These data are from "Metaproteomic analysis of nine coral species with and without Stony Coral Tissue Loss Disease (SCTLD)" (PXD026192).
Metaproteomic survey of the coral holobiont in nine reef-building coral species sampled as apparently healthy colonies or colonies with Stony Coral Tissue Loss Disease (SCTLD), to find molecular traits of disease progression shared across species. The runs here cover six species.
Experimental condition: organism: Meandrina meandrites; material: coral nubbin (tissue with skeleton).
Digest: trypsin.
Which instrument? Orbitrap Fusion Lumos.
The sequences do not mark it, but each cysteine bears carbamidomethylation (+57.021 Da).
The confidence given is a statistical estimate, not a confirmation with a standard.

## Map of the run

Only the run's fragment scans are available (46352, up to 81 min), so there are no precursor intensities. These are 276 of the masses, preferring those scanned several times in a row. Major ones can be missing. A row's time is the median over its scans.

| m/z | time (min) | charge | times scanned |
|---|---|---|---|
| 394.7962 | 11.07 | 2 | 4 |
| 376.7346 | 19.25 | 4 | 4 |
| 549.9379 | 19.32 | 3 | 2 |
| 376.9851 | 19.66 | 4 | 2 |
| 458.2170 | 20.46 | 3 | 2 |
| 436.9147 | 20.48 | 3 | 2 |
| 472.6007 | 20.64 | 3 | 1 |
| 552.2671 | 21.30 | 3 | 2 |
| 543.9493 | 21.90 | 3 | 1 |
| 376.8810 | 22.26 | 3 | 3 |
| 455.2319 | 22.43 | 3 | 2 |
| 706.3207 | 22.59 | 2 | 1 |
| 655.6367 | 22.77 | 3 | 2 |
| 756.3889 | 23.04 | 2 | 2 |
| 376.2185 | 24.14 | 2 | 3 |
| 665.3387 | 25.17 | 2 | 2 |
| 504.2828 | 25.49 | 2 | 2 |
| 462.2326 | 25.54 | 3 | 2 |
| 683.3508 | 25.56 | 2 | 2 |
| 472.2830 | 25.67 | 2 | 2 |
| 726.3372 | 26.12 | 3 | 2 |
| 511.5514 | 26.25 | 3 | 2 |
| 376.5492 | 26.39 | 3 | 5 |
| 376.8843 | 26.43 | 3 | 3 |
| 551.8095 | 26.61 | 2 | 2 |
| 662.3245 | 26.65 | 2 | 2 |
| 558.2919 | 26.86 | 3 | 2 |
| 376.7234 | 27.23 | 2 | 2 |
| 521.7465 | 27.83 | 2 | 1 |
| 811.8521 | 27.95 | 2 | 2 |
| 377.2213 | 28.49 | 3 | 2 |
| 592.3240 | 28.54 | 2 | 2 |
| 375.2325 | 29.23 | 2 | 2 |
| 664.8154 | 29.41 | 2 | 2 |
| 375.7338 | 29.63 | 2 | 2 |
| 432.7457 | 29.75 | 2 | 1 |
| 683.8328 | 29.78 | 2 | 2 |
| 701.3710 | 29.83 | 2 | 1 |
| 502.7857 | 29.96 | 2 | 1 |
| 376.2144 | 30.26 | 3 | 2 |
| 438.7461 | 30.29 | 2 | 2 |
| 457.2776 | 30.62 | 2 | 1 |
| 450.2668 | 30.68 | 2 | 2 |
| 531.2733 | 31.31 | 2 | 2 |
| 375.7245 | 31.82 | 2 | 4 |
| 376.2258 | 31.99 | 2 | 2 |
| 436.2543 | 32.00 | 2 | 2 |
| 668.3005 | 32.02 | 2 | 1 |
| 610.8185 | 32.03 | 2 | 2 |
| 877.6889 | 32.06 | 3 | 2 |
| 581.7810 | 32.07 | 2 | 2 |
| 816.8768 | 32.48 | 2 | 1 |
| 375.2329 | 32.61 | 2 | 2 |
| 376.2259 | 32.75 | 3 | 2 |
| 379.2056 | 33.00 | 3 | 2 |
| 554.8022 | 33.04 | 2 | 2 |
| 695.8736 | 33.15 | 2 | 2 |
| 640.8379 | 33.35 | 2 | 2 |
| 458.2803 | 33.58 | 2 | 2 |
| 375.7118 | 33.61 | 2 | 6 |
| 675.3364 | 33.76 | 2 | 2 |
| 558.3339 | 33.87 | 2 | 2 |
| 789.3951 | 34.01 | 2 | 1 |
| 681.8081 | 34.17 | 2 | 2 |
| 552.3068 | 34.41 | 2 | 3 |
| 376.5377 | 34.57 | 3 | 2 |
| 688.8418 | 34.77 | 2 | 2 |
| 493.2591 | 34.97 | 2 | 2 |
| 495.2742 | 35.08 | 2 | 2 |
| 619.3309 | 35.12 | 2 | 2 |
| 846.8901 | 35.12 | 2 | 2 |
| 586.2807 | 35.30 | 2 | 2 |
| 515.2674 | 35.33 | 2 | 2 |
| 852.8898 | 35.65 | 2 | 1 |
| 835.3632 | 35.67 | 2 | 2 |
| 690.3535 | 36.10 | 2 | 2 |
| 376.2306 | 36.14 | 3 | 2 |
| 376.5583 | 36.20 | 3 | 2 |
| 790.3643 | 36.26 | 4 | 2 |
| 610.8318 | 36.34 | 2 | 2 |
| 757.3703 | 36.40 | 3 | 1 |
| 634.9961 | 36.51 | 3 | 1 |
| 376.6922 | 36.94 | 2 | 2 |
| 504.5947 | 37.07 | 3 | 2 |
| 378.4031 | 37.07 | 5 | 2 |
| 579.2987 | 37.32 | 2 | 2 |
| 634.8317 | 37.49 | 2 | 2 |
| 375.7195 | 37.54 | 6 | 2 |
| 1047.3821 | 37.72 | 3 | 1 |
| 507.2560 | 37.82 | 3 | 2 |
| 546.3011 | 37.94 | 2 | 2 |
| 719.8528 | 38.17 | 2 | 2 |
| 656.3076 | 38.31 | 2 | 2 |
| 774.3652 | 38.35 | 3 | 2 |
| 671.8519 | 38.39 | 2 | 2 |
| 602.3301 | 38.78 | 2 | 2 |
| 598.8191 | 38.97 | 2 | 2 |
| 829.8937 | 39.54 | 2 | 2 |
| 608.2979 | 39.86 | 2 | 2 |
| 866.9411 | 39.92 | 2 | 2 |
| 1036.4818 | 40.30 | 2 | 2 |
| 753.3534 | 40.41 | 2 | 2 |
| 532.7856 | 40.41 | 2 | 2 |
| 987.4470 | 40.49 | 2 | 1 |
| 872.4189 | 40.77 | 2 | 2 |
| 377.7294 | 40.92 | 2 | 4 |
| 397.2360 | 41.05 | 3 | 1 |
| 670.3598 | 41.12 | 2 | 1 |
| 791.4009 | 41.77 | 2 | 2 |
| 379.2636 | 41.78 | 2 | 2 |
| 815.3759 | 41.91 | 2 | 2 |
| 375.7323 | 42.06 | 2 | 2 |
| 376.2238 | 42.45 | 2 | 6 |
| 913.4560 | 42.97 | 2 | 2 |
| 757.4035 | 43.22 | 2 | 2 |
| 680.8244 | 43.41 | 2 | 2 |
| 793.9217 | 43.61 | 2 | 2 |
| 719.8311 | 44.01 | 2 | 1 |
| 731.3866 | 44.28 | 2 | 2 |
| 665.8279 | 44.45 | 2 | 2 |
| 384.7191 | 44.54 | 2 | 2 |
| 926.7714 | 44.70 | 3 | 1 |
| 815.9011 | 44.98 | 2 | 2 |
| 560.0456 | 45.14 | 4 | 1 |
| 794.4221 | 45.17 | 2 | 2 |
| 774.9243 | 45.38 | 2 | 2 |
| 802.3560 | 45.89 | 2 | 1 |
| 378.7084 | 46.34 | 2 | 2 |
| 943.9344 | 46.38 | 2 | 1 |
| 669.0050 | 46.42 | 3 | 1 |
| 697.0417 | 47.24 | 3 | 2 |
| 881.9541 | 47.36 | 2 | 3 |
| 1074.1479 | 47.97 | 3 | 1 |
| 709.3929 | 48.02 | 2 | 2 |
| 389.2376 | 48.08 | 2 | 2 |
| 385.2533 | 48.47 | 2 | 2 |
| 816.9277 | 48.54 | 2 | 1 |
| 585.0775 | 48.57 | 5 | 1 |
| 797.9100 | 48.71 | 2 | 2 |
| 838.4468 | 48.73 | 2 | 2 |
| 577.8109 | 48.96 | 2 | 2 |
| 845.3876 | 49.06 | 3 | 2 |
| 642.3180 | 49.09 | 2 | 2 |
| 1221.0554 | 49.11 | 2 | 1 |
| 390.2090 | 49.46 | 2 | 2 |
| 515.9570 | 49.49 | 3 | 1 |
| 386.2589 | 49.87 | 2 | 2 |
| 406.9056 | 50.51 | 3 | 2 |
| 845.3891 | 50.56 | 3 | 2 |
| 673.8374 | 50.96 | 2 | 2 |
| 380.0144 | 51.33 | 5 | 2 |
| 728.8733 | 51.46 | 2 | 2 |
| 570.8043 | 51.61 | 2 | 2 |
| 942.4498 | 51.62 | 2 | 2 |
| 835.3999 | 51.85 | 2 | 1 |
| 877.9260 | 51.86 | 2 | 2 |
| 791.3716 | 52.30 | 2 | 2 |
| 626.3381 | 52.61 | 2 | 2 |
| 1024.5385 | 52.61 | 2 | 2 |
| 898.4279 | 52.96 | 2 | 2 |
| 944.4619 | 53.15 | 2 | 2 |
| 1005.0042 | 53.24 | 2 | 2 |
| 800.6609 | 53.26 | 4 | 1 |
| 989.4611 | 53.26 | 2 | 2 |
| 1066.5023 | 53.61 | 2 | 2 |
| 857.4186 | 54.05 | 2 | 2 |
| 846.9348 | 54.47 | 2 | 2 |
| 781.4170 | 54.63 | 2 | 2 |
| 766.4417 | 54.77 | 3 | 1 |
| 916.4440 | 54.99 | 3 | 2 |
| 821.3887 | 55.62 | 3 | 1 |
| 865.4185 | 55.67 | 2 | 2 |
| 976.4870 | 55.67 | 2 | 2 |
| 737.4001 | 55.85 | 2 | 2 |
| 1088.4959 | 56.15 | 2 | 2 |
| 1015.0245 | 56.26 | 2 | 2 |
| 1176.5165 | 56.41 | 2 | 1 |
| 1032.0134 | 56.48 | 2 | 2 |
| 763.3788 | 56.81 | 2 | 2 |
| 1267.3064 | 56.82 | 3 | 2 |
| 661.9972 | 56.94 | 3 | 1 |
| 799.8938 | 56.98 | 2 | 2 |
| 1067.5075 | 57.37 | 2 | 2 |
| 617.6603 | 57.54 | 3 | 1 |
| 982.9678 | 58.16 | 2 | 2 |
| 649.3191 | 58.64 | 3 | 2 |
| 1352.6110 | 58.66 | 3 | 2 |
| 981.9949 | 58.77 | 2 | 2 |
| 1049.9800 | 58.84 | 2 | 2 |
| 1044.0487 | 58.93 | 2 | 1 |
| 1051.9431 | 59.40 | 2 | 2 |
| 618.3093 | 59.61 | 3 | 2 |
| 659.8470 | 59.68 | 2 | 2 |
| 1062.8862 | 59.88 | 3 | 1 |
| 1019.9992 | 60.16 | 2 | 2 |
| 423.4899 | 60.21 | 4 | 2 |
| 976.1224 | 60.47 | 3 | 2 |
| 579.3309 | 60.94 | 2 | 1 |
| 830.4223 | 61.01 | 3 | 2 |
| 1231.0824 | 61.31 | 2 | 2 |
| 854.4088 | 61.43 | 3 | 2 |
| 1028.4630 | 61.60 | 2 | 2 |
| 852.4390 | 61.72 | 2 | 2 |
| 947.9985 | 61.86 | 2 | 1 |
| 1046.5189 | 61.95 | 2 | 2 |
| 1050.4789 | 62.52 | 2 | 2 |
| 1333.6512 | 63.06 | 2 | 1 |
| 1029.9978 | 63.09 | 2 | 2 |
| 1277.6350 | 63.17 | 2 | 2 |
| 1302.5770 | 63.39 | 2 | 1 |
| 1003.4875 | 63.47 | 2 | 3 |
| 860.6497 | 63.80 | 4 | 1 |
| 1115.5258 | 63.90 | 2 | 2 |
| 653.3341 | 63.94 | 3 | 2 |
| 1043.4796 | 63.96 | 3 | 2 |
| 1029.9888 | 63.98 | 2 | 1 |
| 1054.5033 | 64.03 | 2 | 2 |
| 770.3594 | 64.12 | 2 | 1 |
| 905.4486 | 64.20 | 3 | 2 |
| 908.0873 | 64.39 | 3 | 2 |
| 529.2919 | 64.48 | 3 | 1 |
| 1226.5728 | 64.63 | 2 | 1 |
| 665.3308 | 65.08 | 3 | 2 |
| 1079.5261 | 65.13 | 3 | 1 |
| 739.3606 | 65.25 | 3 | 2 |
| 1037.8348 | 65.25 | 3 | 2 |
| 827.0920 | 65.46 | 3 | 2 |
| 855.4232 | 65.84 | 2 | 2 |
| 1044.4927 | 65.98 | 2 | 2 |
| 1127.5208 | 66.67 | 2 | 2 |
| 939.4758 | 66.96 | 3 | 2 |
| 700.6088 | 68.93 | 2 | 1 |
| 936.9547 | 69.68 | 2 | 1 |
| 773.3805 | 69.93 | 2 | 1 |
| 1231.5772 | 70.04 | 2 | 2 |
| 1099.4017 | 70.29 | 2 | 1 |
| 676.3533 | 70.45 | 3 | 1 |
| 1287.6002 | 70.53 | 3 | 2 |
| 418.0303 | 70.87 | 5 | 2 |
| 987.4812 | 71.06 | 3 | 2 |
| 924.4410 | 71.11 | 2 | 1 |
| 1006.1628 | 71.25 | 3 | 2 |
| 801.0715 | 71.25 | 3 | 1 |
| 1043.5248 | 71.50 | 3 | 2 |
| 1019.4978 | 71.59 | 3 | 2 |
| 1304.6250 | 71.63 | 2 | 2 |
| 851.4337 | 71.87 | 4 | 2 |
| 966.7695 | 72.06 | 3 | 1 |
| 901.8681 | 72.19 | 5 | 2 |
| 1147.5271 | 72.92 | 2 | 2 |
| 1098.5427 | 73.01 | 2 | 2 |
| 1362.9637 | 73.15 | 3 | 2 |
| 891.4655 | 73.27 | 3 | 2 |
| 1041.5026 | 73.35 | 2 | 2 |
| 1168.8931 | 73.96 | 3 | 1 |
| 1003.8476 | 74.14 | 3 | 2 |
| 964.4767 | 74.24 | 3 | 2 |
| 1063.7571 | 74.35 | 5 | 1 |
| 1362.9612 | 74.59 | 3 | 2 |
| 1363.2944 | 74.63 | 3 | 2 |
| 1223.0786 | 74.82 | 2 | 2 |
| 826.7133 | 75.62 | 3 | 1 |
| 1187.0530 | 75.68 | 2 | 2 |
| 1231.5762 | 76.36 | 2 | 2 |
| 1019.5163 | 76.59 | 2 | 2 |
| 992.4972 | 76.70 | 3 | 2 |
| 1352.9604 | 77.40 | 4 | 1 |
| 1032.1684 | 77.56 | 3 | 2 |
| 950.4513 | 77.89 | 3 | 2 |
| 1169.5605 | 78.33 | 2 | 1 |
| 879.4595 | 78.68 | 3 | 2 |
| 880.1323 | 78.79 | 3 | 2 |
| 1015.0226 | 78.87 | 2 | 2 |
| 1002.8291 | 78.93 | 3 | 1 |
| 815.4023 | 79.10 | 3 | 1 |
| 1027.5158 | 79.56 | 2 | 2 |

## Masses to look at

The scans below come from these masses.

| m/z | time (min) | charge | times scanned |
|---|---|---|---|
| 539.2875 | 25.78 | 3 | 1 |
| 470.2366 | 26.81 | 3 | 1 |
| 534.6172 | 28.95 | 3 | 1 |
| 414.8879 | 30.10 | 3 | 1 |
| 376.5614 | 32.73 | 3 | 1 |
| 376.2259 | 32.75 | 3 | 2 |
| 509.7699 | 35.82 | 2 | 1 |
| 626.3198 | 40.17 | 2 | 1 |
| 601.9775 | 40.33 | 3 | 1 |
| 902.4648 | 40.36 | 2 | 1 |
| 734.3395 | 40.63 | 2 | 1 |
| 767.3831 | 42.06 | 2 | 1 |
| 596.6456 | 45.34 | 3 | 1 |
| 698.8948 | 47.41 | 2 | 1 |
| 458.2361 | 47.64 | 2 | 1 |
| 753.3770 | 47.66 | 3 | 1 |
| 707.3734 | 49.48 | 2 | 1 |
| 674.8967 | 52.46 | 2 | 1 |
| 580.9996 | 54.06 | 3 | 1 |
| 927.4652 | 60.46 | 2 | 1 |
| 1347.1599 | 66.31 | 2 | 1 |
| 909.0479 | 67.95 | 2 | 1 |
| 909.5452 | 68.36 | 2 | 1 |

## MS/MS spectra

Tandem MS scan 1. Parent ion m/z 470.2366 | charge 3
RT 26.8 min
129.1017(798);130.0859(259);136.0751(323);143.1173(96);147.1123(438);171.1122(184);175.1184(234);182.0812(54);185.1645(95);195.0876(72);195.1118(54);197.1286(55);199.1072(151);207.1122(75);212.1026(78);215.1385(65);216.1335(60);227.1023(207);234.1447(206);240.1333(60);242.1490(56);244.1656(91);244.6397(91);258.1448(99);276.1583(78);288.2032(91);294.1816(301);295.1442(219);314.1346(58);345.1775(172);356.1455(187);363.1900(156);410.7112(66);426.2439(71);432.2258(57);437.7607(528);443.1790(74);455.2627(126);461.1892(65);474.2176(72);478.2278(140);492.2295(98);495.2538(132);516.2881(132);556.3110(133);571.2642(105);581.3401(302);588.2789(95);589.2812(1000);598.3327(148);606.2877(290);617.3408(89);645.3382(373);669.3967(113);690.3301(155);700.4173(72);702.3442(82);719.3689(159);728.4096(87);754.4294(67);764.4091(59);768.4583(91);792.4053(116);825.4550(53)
Peak annotations: 589.2812 [y5] | 129.1017 [y1-H2O] | 147.1123 [y1] | 606.2877 [b5] | 130.0859 [y1-NH3] | 295.1442 [y5++] | 234.1447 [y2] | 356.1455 [internal PEE] | 345.1775 [y3-H2O] | 719.3689 [b6] | 363.1900 [y3] | 690.3301 [y6] | 199.1072 [b2-NH3] | 478.2278 [b4] | 571.2642 [y5-H2O] | 492.2295 [y4] | 588.2789 [b10++] | 702.3442 [b6-NH3] | 443.1790 [internal PEES] | 474.2176 [y4-H2O] | 410.7112 [b7++] | 216.1335 [b2]
Putative peptide: KSFDQLTPEESK
ID confidence: near certain

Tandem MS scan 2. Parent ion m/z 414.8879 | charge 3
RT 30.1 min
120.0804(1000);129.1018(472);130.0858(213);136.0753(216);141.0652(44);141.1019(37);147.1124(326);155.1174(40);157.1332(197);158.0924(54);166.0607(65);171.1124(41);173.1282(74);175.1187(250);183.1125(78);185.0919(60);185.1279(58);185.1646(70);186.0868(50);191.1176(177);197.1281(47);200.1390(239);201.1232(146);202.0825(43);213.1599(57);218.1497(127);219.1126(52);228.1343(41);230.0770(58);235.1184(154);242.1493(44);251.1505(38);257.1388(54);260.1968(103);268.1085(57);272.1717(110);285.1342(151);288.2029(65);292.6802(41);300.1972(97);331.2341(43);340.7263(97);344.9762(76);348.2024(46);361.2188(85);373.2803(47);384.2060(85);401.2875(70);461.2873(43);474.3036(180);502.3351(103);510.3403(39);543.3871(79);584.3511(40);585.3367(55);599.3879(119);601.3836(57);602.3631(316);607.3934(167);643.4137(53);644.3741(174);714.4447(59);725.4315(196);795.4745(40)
Peak annotations: 120.0804 [Imm-F] | 129.1018 [y1-H2O] | 147.1124 [y1] | 130.0858 [y1-NH3] | 191.1176 [a2] | 607.3934 [y5] | 260.1968 [y2] | 219.1126 [b2] | 373.2803 [y3] | 348.2024 [internal PHL] | 461.2873 [internal PHLL] | 795.4745 [y7] | 510.3403 [y4]
Putative peptide: FANDSTPHLLK
ID confidence: near certain

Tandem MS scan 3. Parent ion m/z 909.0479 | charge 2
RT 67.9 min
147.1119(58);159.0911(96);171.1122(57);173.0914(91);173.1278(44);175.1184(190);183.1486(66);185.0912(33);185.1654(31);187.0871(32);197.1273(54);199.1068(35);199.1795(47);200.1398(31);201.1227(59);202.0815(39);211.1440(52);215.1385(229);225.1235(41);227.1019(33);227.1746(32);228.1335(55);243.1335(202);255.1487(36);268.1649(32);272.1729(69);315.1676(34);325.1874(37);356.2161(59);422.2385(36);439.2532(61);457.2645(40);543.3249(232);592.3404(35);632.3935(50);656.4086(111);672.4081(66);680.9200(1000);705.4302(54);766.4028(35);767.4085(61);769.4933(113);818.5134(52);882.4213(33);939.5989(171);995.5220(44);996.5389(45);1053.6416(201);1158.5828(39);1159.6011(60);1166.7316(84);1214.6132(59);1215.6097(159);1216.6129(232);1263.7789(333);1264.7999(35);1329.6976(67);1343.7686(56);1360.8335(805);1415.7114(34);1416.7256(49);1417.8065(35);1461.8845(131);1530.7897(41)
Peak annotations: 680.9200 [y13++] | 1360.8335 [y13] | 1263.7789 [y12] | 543.3249 [y5] | 215.1385 [a2] | 243.1335 [b2] | 1053.6416 [y10] | 175.1184 [y1] | 939.5989 [y9] | 1461.8845 [y14] | 769.4933 [y7] | 656.4086 [y6] | 1166.7316 [y11] | 672.4081 [y13-NH3++] | 183.1486 [internal PL-CO] | 439.2532 [b4-H2O] | 356.2161 [b3] | 171.1122 [internal GL] | 228.1335 [internal LN] | 211.1440 [internal PL] | 632.3935 [y12++] | 199.1795 [internal LI-CO] | 225.1235 [b2-H2O] | 457.2645 [b4] | 325.1874 [internal PLN] | 422.2385 [internal PPLN] | 199.1068 [internal TP] | 268.1649 [internal LPG] | 227.1746 [internal LI] | 200.1398 [internal LN-CO]
Putative peptide: ELITPPLNGLILPGITR
ID confidence: near certain

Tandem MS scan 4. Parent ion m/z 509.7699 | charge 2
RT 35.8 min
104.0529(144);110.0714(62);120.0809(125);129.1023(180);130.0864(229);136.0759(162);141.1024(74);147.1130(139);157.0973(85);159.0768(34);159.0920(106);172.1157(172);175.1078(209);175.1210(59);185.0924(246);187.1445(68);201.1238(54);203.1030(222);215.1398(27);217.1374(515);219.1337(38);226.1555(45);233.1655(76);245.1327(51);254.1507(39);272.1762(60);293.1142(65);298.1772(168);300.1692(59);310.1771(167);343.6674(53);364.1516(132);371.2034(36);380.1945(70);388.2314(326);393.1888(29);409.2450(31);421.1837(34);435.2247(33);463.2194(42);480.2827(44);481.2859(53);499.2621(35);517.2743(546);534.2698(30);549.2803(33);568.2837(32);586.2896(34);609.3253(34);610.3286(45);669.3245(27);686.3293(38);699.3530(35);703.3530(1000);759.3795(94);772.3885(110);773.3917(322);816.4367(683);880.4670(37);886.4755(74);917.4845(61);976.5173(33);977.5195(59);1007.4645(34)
Peak annotations: 703.3530 [y6] | 816.4367 [y7] | 517.2743 [y5] | 388.2314 [y4] | 185.0924 [b2-H2O] | 203.1030 [b2] | 175.1078 [a2] | 129.1023 [internal GV-CO] | 298.1772 [b3-H2O] | 159.0920 [Imm-W] | 157.0973 [internal GV] | 187.1445 [internal TL-CO] | 917.4845 [y8] | 272.1762 [internal LW-CO] | 300.1692 [internal LW] | 175.1210 [y1] | 343.6674 [y6-NH3++] | 686.3293 [y6-NH3] | 371.2034 [y4-NH3] | 499.2621 [y5-H2O] | 215.1398 [internal TL]
Putative peptide: TTLWEGGVR
ID confidence: near certain

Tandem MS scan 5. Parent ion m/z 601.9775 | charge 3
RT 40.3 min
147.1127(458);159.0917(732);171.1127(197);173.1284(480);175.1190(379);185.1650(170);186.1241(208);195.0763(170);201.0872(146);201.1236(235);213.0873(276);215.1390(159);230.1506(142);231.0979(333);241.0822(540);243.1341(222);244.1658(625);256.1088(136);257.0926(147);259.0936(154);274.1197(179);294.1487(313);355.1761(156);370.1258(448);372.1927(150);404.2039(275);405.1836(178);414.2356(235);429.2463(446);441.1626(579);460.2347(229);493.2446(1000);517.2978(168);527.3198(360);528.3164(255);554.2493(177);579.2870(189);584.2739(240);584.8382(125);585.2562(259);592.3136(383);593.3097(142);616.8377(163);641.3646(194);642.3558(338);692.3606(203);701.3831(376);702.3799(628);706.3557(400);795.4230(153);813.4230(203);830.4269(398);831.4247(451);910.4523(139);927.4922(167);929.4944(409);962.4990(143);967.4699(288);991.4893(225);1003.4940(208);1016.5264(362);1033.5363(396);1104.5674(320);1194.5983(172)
Peak annotations: 493.2446 [y4] | 441.1626 [b4-H2O] | 241.0822 [b2-H2O] | 147.1127 [y1] | 370.1258 [b3-H2O] | 429.2463 [y4-CH4SO] | 706.3557 [y6] | 592.3136 [y5] | 642.3558 [y6-CH4SO] | 231.0979 [a2] | 1104.5674 [y10] | 294.1487 [y2] | 967.4699 [b9-H2O] | 528.3164 [y5-CH4SO] | 414.2356 [internal KLDG] | 991.4893 [y9] | 405.1836 [y3-NH3] | 554.2493 [b5-H2O] | 1194.5983 [b11-H2O] | 927.4922 [y9-CH4SO] | 616.8377 [y11++] | 259.0936 [b2] | 795.4230 [b7-H2O] | 230.1506 [y2-CH4SO] | 910.4523 [b8-H2O] | 584.8382 [y11-CH4SO++]
Putative peptide: EEEAIKLDGLNVAQM[Oxidation]K
ID confidence: near certain

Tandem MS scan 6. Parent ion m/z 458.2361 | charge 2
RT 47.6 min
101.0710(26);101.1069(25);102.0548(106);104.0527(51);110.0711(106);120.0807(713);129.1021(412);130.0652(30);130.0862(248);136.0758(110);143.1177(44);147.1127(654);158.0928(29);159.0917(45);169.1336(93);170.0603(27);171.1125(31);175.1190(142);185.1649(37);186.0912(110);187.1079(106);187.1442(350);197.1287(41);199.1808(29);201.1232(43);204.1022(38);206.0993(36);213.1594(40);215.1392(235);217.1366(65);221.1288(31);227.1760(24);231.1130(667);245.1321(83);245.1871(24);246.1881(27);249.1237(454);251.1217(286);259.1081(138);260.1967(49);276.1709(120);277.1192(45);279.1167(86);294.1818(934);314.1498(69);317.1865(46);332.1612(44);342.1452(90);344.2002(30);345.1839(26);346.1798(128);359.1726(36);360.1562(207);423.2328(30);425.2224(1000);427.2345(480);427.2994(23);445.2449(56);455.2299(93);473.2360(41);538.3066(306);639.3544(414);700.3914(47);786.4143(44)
Peak annotations: 425.2224 [y3] | 294.1818 [y2] | 120.0807 [Imm-F] | 147.1127 [y1] | 249.1237 [a2] | 639.3544 [y5] | 129.1021 [y1-H2O] | 187.1442 [internal TI-CO] | 538.3066 [y4] | 251.1217 [internal MF-CO] | 130.0862 [y1-NH3] | 215.1392 [internal TI] | 360.1562 [b3-H2O] | 259.1081 [b2-H2O] | 346.1798 [internal TIM] | 276.1709 [y2-H2O] | 102.0548 [a1] | 279.1167 [internal MF] | 245.1321 [internal IM] | 217.1366 [internal IM-CO] | 104.0527 [Imm-M] | 277.1192 [b2] | 197.1287 [internal TI-H2O] | 473.2360 [b4-H2O] | 101.1069 [Imm-K]
Putative peptide: EFTIMFK
ID confidence: near certain

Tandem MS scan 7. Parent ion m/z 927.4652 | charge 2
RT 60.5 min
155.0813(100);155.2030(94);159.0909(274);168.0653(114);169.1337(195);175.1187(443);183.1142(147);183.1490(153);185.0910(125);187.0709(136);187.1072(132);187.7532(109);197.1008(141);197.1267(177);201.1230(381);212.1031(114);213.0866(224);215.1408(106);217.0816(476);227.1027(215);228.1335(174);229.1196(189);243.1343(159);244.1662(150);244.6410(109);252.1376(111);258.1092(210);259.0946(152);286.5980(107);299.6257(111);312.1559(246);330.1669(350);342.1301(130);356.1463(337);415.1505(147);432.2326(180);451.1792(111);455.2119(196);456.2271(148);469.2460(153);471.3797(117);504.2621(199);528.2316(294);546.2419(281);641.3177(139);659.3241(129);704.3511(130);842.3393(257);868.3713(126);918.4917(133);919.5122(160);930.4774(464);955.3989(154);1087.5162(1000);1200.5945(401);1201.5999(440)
Peak annotations: no assignments
Putative peptide: unassigned

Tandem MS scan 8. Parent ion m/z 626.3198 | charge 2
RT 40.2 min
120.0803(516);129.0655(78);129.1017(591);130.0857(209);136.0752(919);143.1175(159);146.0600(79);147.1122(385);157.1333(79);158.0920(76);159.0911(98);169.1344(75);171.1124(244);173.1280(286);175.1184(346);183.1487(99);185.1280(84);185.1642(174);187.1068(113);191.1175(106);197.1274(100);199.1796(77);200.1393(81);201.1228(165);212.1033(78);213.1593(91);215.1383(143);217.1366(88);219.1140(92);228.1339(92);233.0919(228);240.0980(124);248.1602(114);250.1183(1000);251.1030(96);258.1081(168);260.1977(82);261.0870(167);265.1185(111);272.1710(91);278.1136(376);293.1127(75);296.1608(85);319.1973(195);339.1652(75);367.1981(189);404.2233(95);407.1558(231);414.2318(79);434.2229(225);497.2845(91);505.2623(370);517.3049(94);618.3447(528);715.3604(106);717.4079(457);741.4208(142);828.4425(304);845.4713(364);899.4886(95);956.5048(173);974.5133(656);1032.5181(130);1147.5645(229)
Peak annotations: 250.1183 [a2] | 136.0752 [Imm-Y] | 974.5133 [y9] | 129.1017 [y1-H2O] | 618.3447 [y6] | 717.4079 [y7] | 147.1122 [y1] | 278.1136 [b2] | 505.2623 [y5] | 845.4713 [y8] | 828.4425 [y8-NH3] | 407.1558 [b3] | 434.2229 [y4] | 130.0857 [y1-NH3] | 319.1973 [y3] | 185.1642 [internal VL-CO] | 956.5048 [y9-H2O] | 258.1081 [internal EQ] | 261.0870 [b2-NH3] | 240.0980 [internal EQ-H2O] | 248.1602 [y2] | 265.1185 [internal YE-CO] | 228.1339 [internal QV] | 213.1593 [internal VL] | 185.1280 [internal LA] | 200.1393 [internal QV-CO] | 414.2318 [y8-H2O++] | 157.1333 [internal LA-CO] | 293.1127 [internal YE]
Putative peptide: NYEQVLADATK
ID confidence: very likely

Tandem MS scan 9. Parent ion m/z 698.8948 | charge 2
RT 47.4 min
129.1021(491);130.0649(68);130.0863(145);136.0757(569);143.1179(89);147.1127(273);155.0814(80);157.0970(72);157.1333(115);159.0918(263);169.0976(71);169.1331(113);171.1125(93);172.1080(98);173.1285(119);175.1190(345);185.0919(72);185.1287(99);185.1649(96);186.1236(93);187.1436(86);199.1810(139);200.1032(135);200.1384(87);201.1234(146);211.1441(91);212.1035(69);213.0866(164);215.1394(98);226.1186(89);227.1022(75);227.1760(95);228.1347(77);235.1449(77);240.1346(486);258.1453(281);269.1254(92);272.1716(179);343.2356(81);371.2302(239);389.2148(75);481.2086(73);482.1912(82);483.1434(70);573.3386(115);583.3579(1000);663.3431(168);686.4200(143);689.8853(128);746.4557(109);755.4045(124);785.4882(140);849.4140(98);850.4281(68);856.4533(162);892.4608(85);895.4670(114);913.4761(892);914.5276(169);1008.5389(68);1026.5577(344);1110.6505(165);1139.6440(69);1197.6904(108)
Peak annotations: 129.1021 [y1-H2O] | 147.1127 [y1] | 1110.6505 [y11] | 130.0863 [y1-NH3] | 686.4200 [y7] | 785.4882 [y8] | 200.1032 [b2] | 689.8853 [precursor-H2O++] | 573.3386 [y6] | 1197.6904 [y12] | 172.1080 [a2] | 269.1254 [b3-H2O] | 482.1912 [b5-NH3] | 389.2148 [y4] | 481.2086 [b5-H2O]
Putative peptide: QASPN[Deamidated]IVIALAGNK
ID confidence: very likely

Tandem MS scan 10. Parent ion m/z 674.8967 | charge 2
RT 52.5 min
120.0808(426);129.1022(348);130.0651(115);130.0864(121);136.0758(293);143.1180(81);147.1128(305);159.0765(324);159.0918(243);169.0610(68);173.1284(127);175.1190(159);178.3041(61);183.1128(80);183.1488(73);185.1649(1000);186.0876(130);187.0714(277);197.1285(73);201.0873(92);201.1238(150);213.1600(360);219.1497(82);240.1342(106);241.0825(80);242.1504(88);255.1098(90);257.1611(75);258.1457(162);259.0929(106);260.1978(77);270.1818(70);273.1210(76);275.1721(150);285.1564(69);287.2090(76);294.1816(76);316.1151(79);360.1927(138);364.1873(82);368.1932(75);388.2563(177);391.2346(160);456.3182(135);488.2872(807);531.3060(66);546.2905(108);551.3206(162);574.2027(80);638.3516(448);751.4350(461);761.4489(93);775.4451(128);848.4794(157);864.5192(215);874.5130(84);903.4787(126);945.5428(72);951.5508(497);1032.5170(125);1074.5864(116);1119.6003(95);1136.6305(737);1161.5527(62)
Peak annotations: 185.1649 [a2] | 1136.6305 [y10] | 951.5508 [y8] | 751.4350 [y6] | 638.3516 [y5] | 213.1600 [b2] | 129.1022 [y1-H2O] | 147.1128 [y1] | 136.0758 [Imm-Y] | 864.5192 [y7] | 388.2563 [y3] | 258.1457 [y2-NH3] | 551.3206 [y4] | 201.1238 [internal SI] | 275.1721 [y2] | 186.0876 [internal GQ] | 173.1284 [internal SI-CO] | 130.0864 [y1-NH3] | 1119.6003 [y10-NH3] | 255.1098 [internal GQS-H2O] | 242.1504 [internal LQ] | 364.1873 [internal ISY] | 183.1128 [internal SI-H2O] | 273.1210 [internal GQS] | 257.1611 [y2-H2O] | 270.1818 [b3] | 285.1564 [internal VGQ] | 531.3060 [y9-H2O++]
Putative peptide: LVGQSIISYLQK
ID confidence: near certain
Apparently also in the isolation window: DAEEEVWPPFK (2+), giving 187.0714 [b2] | 294.1816 [y2] | 316.1151 [b3] | 391.2346 [y3] | 488.2872 [y4] | 574.2027 [b5]

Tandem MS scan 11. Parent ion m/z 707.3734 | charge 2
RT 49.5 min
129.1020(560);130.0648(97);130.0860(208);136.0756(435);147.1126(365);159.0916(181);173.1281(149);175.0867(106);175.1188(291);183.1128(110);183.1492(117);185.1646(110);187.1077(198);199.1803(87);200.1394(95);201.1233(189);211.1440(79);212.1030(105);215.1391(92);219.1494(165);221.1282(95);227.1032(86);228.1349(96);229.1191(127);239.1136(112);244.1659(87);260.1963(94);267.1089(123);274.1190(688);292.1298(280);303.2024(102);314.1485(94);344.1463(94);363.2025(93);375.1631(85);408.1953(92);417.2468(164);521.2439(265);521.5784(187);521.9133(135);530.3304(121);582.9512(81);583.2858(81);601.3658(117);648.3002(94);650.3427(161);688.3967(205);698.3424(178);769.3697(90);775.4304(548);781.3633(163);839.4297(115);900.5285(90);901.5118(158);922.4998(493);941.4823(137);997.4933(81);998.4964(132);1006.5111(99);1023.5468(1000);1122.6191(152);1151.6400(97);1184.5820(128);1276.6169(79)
Peak annotations: 1023.5468 [y10] | 274.1190 [b3-H2O] | 129.1020 [y1-H2O] | 775.4304 [y8] | 922.4998 [y9] | 147.1126 [y1] | 292.1298 [b3] | 130.0860 [y1-NH3] | 688.3967 [y7] | 201.1233 [internal VT] | 417.2468 [y4] | 1122.6191 [y11] | 173.1281 [internal VT-CO] | 530.3304 [y5] | 601.3658 [y6] | 183.1128 [internal VT-H2O] | 303.2024 [y3] | 1006.5111 [y10-NH3] | 228.1349 [internal LN] | 200.1394 [internal LN-CO] | 997.4933 [b10]
Putative peptide: GSFVTFSSALNGVK
ID confidence: near certain

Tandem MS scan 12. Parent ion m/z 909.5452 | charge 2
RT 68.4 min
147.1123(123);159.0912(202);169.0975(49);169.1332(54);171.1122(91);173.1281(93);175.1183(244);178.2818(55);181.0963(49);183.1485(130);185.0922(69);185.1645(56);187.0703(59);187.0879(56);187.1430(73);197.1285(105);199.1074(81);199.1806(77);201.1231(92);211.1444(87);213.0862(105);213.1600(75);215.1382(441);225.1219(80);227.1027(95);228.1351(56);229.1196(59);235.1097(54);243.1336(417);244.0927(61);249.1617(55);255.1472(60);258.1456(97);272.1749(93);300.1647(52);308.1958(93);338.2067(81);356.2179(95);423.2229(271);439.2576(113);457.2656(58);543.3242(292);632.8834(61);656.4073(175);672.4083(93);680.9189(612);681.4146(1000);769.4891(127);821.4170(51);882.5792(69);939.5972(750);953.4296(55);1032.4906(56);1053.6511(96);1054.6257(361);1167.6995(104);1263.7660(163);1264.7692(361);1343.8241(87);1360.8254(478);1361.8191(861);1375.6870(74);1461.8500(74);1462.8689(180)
Compared with scan 3, the neutral mass is about 0.99 Da heavier. The peaks in common include that scan's b2, b3, b4, y1, y5, y6, y7 and y9. Shifted by that mass, divided by the ion's charge: scan 3's y10 to 1054.6257, y12 to 1264.7692, y12++ to 632.8834, y13 to 1361.8191, y13++ to 681.4146.
Peak annotations: 681.4146 [y13++] | 1361.8191 [y13] | 939.5972 [y9] | 215.1382 [a2] | 243.1336 [b2] | 1264.7692 [y12] | 1054.6257 [y10] | 543.3242 [y5] | 423.2229 [internal PPLN[Deamidated]] | 175.1183 [y1] | 1462.8689 [y14] | 656.4073 [y6] | 183.1485 [internal PL-CO] | 769.4891 [y7] | 439.2576 [b4-H2O] | 1167.6995 [y11] | 356.2179 [b3] | 672.4083 [y13-H2O++] | 308.1958 [internal PPL] | 201.1231 [internal LN[Deamidated]-CO] | 171.1122 [internal GL] | 211.1444 [internal PL] | 199.1074 [internal TP] | 338.2067 [b3-H2O] | 225.1219 [b2-H2O] | 882.5792 [y8] | 632.8834 [y12++] | 229.1196 [internal LN[Deamidated]] | 457.2656 [b4] | 181.0963 [internal TP-H2O]
Putative peptide: ELITPPLN[Deamidated]GLILPGITR
ID confidence: near certain

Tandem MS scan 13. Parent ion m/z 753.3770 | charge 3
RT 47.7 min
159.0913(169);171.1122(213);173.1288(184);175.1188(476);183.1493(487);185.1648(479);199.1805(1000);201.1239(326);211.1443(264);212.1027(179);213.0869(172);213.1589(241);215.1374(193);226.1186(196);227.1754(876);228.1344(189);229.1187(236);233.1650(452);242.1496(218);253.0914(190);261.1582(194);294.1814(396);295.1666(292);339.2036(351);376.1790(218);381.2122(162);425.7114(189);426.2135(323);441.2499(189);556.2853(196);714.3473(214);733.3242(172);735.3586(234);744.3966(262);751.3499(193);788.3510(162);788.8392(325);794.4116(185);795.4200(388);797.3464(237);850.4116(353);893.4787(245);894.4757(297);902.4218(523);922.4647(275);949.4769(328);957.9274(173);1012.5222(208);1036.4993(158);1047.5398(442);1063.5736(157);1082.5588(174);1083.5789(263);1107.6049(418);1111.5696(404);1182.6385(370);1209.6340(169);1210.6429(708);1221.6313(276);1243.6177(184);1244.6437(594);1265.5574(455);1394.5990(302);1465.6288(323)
Peak annotations: 199.1805 [a2] | 227.1754 [b2] | 902.4218 [y17++] | 1265.5574 [y12] | 1107.6049 [b11] | 294.1814 [y2] | 339.2036 [internal PIQ] | 788.8392 [y15-NH3++] | 1465.6288 [y14] | 1394.5990 [y13] | 797.3464 [y15++] | 714.3473 [y6] | 441.2499 [y3] | 957.9274 [y18-H2O++] | 733.3242 [y14++] | 788.3510 [y15-H2O++]
Putative peptide: IIVEPIQAEGGDNHASADFFK
ID confidence: near certain

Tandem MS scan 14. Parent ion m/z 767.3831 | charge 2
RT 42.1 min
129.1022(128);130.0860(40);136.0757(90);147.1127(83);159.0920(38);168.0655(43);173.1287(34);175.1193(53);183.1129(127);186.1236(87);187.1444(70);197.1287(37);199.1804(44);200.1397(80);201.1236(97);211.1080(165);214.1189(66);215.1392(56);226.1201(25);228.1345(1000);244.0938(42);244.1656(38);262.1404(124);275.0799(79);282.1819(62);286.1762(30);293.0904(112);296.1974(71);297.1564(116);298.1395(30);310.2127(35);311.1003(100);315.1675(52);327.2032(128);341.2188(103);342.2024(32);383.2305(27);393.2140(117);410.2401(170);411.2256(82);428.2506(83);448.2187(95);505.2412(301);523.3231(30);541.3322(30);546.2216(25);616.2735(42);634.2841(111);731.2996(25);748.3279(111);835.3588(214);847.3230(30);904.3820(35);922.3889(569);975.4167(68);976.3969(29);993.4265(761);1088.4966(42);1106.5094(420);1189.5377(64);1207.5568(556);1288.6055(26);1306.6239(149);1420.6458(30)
Peak annotations: 228.1345 [b2] | 505.2412 [y4] | 410.2401 [b4-H2O] | 211.1080 [b2-NH3] | 327.2032 [b3] | 129.1022 [y1-H2O] | 262.1404 [y2] | 297.1564 [internal NVT-H2O] | 634.2841 [y5] | 448.2187 [y3] | 428.2506 [b4] | 147.1127 [y1] | 411.2256 [b4-NH3] | 200.1397 [a2] | 1189.5377 [y11-NH3] | 315.1675 [internal NVT] | 1088.4966 [y10-NH3] | 616.2735 [y5-H2O] | 130.0860 [y1-NH3] | 159.0920 [Imm-W] | 541.3322 [b5] | 286.1762 [internal TLA] | 523.3231 [b5-H2O] | 1288.6055 [y12-NH3]
Putative peptide: LNVTLATDAEGWDK selected as M+1
ID confidence: near certain

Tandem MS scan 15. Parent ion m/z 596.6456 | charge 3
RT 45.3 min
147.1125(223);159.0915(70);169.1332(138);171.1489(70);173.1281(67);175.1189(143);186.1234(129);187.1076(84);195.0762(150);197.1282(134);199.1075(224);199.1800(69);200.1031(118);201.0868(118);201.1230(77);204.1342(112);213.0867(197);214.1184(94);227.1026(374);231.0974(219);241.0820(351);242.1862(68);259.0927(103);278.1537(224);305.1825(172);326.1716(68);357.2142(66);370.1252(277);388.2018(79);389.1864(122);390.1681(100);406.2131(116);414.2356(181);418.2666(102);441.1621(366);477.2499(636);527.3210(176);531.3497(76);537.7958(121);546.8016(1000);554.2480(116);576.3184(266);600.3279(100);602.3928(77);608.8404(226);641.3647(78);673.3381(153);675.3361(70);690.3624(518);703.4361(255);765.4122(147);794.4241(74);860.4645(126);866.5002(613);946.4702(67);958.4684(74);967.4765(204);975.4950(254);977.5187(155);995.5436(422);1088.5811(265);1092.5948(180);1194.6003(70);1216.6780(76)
Relative to scan 5, the neutral mass is about 16.00 Da lighter. Shared peaks include scan 5's b2 and y1. Shifted by that mass: that scan's y2 to 278.1537, y4 to 477.2499, y5 to 576.3184, y6 to 690.3624, y9 to 975.4950.
Peak annotations: 477.2499 [y4] | 690.3624 [y6] | 441.1621 [b4-H2O] | 241.0820 [b2-H2O] | 370.1252 [b3-H2O] | 576.3184 [y5] | 1088.5811 [y10] | 975.4950 [y9] | 608.8404 [y11++] | 278.1537 [y2] | 147.1125 [y1] | 231.0974 [a2] | 967.4765 [b9-H2O] | 414.2356 [internal KLDG] | 673.3381 [y6-NH3] | 186.1234 [internal NV-CO] | 860.4645 [y8] | 389.1864 [y3-NH3] | 200.1031 [internal AQ] | 201.0868 [internal EA] | 406.2131 [y3] | 554.2480 [b5-H2O] | 259.0927 [b2] | 600.3279 [y11-NH3++] | 214.1184 [internal NV] | 388.2018 [y3-H2O] | 1216.6780 [y11] | 958.4684 [y9-NH3] | 1194.6003 [b11-H2O] | 242.1862 [internal IK] | 357.2142 [internal KLD]
Putative peptide: EEEAIKLDGLNVAQMK
ID confidence: near certain

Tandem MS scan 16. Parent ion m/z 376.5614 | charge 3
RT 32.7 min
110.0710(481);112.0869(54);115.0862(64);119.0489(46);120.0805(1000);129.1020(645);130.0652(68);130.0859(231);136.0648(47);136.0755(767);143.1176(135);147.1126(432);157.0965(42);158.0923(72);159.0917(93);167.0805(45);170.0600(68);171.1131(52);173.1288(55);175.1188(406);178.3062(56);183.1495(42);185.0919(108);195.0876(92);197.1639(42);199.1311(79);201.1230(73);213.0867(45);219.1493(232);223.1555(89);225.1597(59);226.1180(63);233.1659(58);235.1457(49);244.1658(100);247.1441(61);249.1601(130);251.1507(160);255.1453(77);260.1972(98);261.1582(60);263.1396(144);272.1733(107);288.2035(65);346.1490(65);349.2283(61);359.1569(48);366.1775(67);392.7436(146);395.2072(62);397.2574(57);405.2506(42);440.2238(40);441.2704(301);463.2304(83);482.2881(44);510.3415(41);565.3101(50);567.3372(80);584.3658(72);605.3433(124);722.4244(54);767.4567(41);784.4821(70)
Peak annotations: 136.0755 [Imm-Y] | 129.1020 [y1-H2O] | 110.0710 [Imm-H] | 147.1126 [y1] | 130.0859 [y1-NH3] | 260.1972 [y2] | 463.2304 [internal PDLH] | 199.1311 [y3++] | 366.1775 [internal DLH] | 225.1597 [b2-NH3] | 397.2574 [y3] | 722.4244 [y6] | 405.2506 [b3] | 510.3415 [y4]
Putative peptide: KLYPDLHLK selected as M+1
ID confidence: near certain

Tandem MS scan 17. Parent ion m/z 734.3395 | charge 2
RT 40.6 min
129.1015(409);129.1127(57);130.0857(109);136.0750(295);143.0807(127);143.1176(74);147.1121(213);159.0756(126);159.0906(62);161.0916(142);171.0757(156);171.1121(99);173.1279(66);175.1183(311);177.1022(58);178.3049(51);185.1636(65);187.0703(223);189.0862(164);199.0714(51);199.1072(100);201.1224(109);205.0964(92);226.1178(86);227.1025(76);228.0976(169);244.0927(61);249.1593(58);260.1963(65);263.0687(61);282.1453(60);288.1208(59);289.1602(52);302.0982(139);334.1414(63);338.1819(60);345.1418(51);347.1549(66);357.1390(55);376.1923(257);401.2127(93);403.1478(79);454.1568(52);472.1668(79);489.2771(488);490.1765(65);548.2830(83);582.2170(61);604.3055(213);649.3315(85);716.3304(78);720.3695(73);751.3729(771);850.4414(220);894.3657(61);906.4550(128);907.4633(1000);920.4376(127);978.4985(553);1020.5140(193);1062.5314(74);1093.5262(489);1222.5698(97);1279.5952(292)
Peak annotations: 907.4633 [y8] | 751.3729 [y6] | 978.4985 [y9] | 1093.5262 [y10] | 489.2771 [y4] | 175.1183 [y1] | 1279.5952 [y12] | 376.1923 [y3] | 187.0703 [internal GE] | 850.4414 [y7] | 604.3055 [y5] | 228.0976 [b3-H2O] | 189.0862 [b2] | 171.0757 [b2-H2O] | 161.0916 [a2] | 302.0982 [internal GED] | 159.0756 [internal TG] | 201.1224 [internal IS] | 1222.5698 [y11] | 472.1668 [b5-H2O] | 403.1478 [internal TGED] | 173.1279 [internal IS-CO] | 490.1765 [b5] | 244.0927 [internal DAG] | 288.1208 [internal TGE] | 129.1127 [Imm-R] | 357.1390 [b4-H2O] | 289.1602 [y2]
Putative peptide: STGEDAGVFDISNR
ID confidence: near certain

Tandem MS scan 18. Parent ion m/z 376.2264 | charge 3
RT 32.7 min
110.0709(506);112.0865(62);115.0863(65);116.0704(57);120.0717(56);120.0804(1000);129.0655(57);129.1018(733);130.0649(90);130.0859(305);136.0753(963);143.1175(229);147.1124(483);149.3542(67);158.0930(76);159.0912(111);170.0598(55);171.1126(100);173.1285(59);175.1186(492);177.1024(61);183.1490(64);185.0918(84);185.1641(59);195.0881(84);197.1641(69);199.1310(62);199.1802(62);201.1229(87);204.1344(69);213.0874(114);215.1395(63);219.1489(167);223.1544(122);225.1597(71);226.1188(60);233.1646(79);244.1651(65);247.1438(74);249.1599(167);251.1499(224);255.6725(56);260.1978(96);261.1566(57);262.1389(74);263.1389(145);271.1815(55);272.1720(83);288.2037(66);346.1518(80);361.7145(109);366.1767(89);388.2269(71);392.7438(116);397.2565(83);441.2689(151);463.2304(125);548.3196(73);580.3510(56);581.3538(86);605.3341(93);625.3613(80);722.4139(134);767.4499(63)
Peak annotations: 136.0753 [Imm-Y] | 129.1018 [y1-H2O] | 110.0709 [Imm-H] | 147.1124 [y1] | 130.0859 [y1-NH3] | 722.4139 [y6] | 463.2304 [internal PDLH] | 361.7145 [y6++] | 260.1978 [y2] | 366.1767 [internal DLH] | 397.2565 [y3] | 625.3613 [y5] | 225.1597 [b2-NH3] | 388.2269 [b3-NH3] | 199.1310 [y3++] | 255.6725 [y4++]
Putative peptide: KLYPDLHLK
ID confidence: near certain

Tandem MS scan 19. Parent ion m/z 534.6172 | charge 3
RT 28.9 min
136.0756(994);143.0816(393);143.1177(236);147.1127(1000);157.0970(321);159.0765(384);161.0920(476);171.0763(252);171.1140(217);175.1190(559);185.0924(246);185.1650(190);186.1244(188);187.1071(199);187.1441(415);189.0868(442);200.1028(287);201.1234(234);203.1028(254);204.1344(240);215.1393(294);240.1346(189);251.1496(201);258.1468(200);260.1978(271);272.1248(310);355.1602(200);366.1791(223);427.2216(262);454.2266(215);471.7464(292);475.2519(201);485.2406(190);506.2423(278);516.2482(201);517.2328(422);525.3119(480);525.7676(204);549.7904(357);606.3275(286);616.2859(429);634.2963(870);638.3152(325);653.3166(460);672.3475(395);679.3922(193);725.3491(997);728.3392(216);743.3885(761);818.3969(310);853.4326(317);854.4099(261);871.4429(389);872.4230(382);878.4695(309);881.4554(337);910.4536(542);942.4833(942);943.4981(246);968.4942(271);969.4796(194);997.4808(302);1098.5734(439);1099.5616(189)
Peak annotations: 147.1127 [y1] | 942.4833 [y9] | 743.3885 [y7] | 525.3119 [y5] | 161.0920 [a2] | 189.0868 [b2] | 1098.5734 [y11] | 672.3475 [y6] | 871.4429 [y8] | 549.7904 [y11++] | 272.1248 [b3-H2O] | 471.7464 [y9++] | 606.3275 [y12++] | 260.1978 [y2] | 854.4099 [y8-NH3] | 171.0763 [b2-H2O] | 679.3922 [y7-CH4SO]
Putative peptide: STTTIGVAQAM[Oxidation]GAHLK
ID confidence: near certain

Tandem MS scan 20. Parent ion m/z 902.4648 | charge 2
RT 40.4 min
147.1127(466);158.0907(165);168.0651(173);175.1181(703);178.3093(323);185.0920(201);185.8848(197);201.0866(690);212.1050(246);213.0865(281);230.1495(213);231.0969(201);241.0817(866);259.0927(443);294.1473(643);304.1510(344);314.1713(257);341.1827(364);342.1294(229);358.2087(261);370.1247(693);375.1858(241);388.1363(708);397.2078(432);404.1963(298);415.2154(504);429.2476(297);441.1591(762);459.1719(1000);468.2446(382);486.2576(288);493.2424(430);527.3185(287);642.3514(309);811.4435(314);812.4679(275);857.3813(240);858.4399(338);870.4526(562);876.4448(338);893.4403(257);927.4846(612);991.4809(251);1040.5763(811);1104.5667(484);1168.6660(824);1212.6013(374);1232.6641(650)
Same neutral mass as scan 5, at another charge and at about the same time. Shared peaks include that scan's b2, y1, y2, y4, y9 and y10.
Peak annotations: 459.1719 [b4] | 241.0817 [b2-H2O] | 1168.6660 [y11-CH4SO] | 1040.5763 [y10-CH4SO] | 441.1591 [b4-H2O] | 388.1363 [b3] | 370.1247 [b3-H2O] | 201.0866 [internal EA] | 1232.6641 [y11] | 294.1473 [y2] | 927.4846 [y9-CH4SO] | 1104.5667 [y10] | 147.1127 [y1] | 259.0927 [b2] | 493.2424 [y4] | 1212.6013 [b11] | 876.4448 [y8] | 642.3514 [y6-CH4SO] | 404.1963 [y3-H2O] | 429.2476 [y4-CH4SO] | 358.2087 [y3-CH4SO] | 314.1713 [internal EAI] | 893.4403 [precursor-H2O++] | 991.4809 [y9] | 230.1495 [y2-CH4SO] | 231.0969 [a2]
Putative peptide: EEEAIKLDGLNVAQM[Oxidation]K
ID confidence: near certain

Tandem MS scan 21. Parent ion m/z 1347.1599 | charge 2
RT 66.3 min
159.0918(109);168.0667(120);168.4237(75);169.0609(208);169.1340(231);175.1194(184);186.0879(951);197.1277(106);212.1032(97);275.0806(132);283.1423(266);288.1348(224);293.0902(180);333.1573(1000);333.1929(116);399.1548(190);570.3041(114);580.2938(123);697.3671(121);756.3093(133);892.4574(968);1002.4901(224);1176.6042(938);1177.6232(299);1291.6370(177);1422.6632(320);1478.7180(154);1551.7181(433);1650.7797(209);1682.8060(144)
Peak annotations: 333.1573 [b3] | 892.4574 [y8] | 186.0879 [b2] | 1176.6042 [y11] | 1551.7181 [y14] | 1422.6632 [y13] | 169.1340 [internal PV-CO] | 288.1348 [internal TW] | 1650.7797 [y15] | 169.0609 [b2-NH3] | 175.1194 [y1] | 1291.6370 [y12] | 159.0918 [Imm-W] | 197.1277 [internal PV]
Putative peptide: GQFIPVGGTWVEMDGNIPSGESFIR
ID confidence: very likely

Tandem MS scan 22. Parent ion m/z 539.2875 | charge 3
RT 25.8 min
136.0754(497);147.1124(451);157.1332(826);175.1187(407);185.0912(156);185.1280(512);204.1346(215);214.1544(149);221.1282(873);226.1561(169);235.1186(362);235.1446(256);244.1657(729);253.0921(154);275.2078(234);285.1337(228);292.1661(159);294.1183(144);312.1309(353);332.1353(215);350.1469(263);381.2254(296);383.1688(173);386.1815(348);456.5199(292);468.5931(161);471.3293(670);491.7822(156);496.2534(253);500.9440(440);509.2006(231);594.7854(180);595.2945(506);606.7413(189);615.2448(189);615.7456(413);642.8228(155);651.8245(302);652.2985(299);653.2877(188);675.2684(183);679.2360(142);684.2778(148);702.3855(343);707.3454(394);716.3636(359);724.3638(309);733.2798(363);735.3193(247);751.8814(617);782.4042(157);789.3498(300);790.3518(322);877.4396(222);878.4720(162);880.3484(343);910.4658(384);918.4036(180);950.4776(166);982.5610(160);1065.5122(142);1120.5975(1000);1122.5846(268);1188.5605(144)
Peak annotations: 1120.5975 [b11] | 157.1332 [a2] | 244.1657 [y2] | 751.8814 [y14++] | 185.1280 [b2] | 147.1124 [y1] | 707.3454 [y6-NH3] | 910.4658 [y8] | 716.3636 [y13++] | 312.1309 [internal SSH] | 724.3638 [y6] | 381.2254 [y3] | 350.1469 [internal DHP] | 496.2534 [b5] | 383.1688 [internal ASSH] | 226.1561 [y2-H2O] | 294.1183 [internal SSH-H2O]
Putative peptide: LASSHPISVEVDHPK
ID confidence: near certain

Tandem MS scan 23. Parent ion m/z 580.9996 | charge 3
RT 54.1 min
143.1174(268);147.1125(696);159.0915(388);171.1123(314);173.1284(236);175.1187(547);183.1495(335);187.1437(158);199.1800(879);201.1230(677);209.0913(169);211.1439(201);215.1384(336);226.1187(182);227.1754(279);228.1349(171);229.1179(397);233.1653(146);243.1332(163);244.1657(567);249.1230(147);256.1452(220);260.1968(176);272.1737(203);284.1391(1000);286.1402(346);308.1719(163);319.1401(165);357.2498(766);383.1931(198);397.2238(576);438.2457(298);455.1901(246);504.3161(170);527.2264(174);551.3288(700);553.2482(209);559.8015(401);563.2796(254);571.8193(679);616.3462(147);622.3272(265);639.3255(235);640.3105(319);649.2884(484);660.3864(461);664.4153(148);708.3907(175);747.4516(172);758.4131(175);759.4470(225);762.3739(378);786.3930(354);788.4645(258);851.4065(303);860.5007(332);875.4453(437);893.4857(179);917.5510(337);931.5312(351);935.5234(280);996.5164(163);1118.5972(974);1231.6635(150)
Peak annotations: 1118.5972 [y10] | 199.1800 [a2] | 551.3288 [y5] | 147.1125 [y1] | 397.2238 [internal LPW] | 244.1657 [y2] | 559.8015 [y10++] | 159.0915 [Imm-W] | 438.2457 [y4] | 227.1754 [b2] | 455.1901 [internal PQND] | 893.4857 [y8] | 308.1719 [internal LGH] | 664.4153 [y6] | 616.3462 [y11++]
Putative peptide: LLPWLPQNDILGHPK
ID confidence: near certain

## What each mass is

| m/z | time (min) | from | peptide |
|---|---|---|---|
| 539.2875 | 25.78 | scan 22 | LASSHPISVEVDHPK |
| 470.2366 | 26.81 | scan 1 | KSFDQLTPEESK |
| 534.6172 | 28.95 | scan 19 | STTTIGVAQAM[Oxidation]GAHLK |
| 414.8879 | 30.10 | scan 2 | FANDSTPHLLK |
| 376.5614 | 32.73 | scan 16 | KLYPDLHLK selected as M+1 |
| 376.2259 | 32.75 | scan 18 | KLYPDLHLK |
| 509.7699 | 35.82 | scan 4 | TTLWEGGVR |
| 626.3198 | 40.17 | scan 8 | NYEQVLADATK |
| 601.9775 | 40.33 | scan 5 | EEEAIKLDGLNVAQM[Oxidation]K |
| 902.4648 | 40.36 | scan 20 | EEEAIKLDGLNVAQM[Oxidation]K |
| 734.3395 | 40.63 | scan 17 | STGEDAGVFDISNR |
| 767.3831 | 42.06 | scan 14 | LNVTLATDAEGWDK selected as M+1 |
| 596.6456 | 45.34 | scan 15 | EEEAIKLDGLNVAQMK |
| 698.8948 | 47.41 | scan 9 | QASPN[Deamidated]IVIALAGNK |
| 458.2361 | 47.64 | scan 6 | EFTIMFK |
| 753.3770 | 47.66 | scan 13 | IIVEPIQAEGGDNHASADFFK |
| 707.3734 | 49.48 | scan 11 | GSFVTFSSALNGVK |
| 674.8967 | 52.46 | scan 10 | LVGQSIISYLQK |
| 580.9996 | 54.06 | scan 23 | LLPWLPQNDILGHPK |
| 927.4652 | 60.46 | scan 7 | not assigned |
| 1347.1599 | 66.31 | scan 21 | GQFIPVGGTWVEMDGNIPSGESFIR |
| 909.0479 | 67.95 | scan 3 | ELITPPLNGLILPGITR |
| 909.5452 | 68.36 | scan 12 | ELITPPLN[Deamidated]GLILPGITR |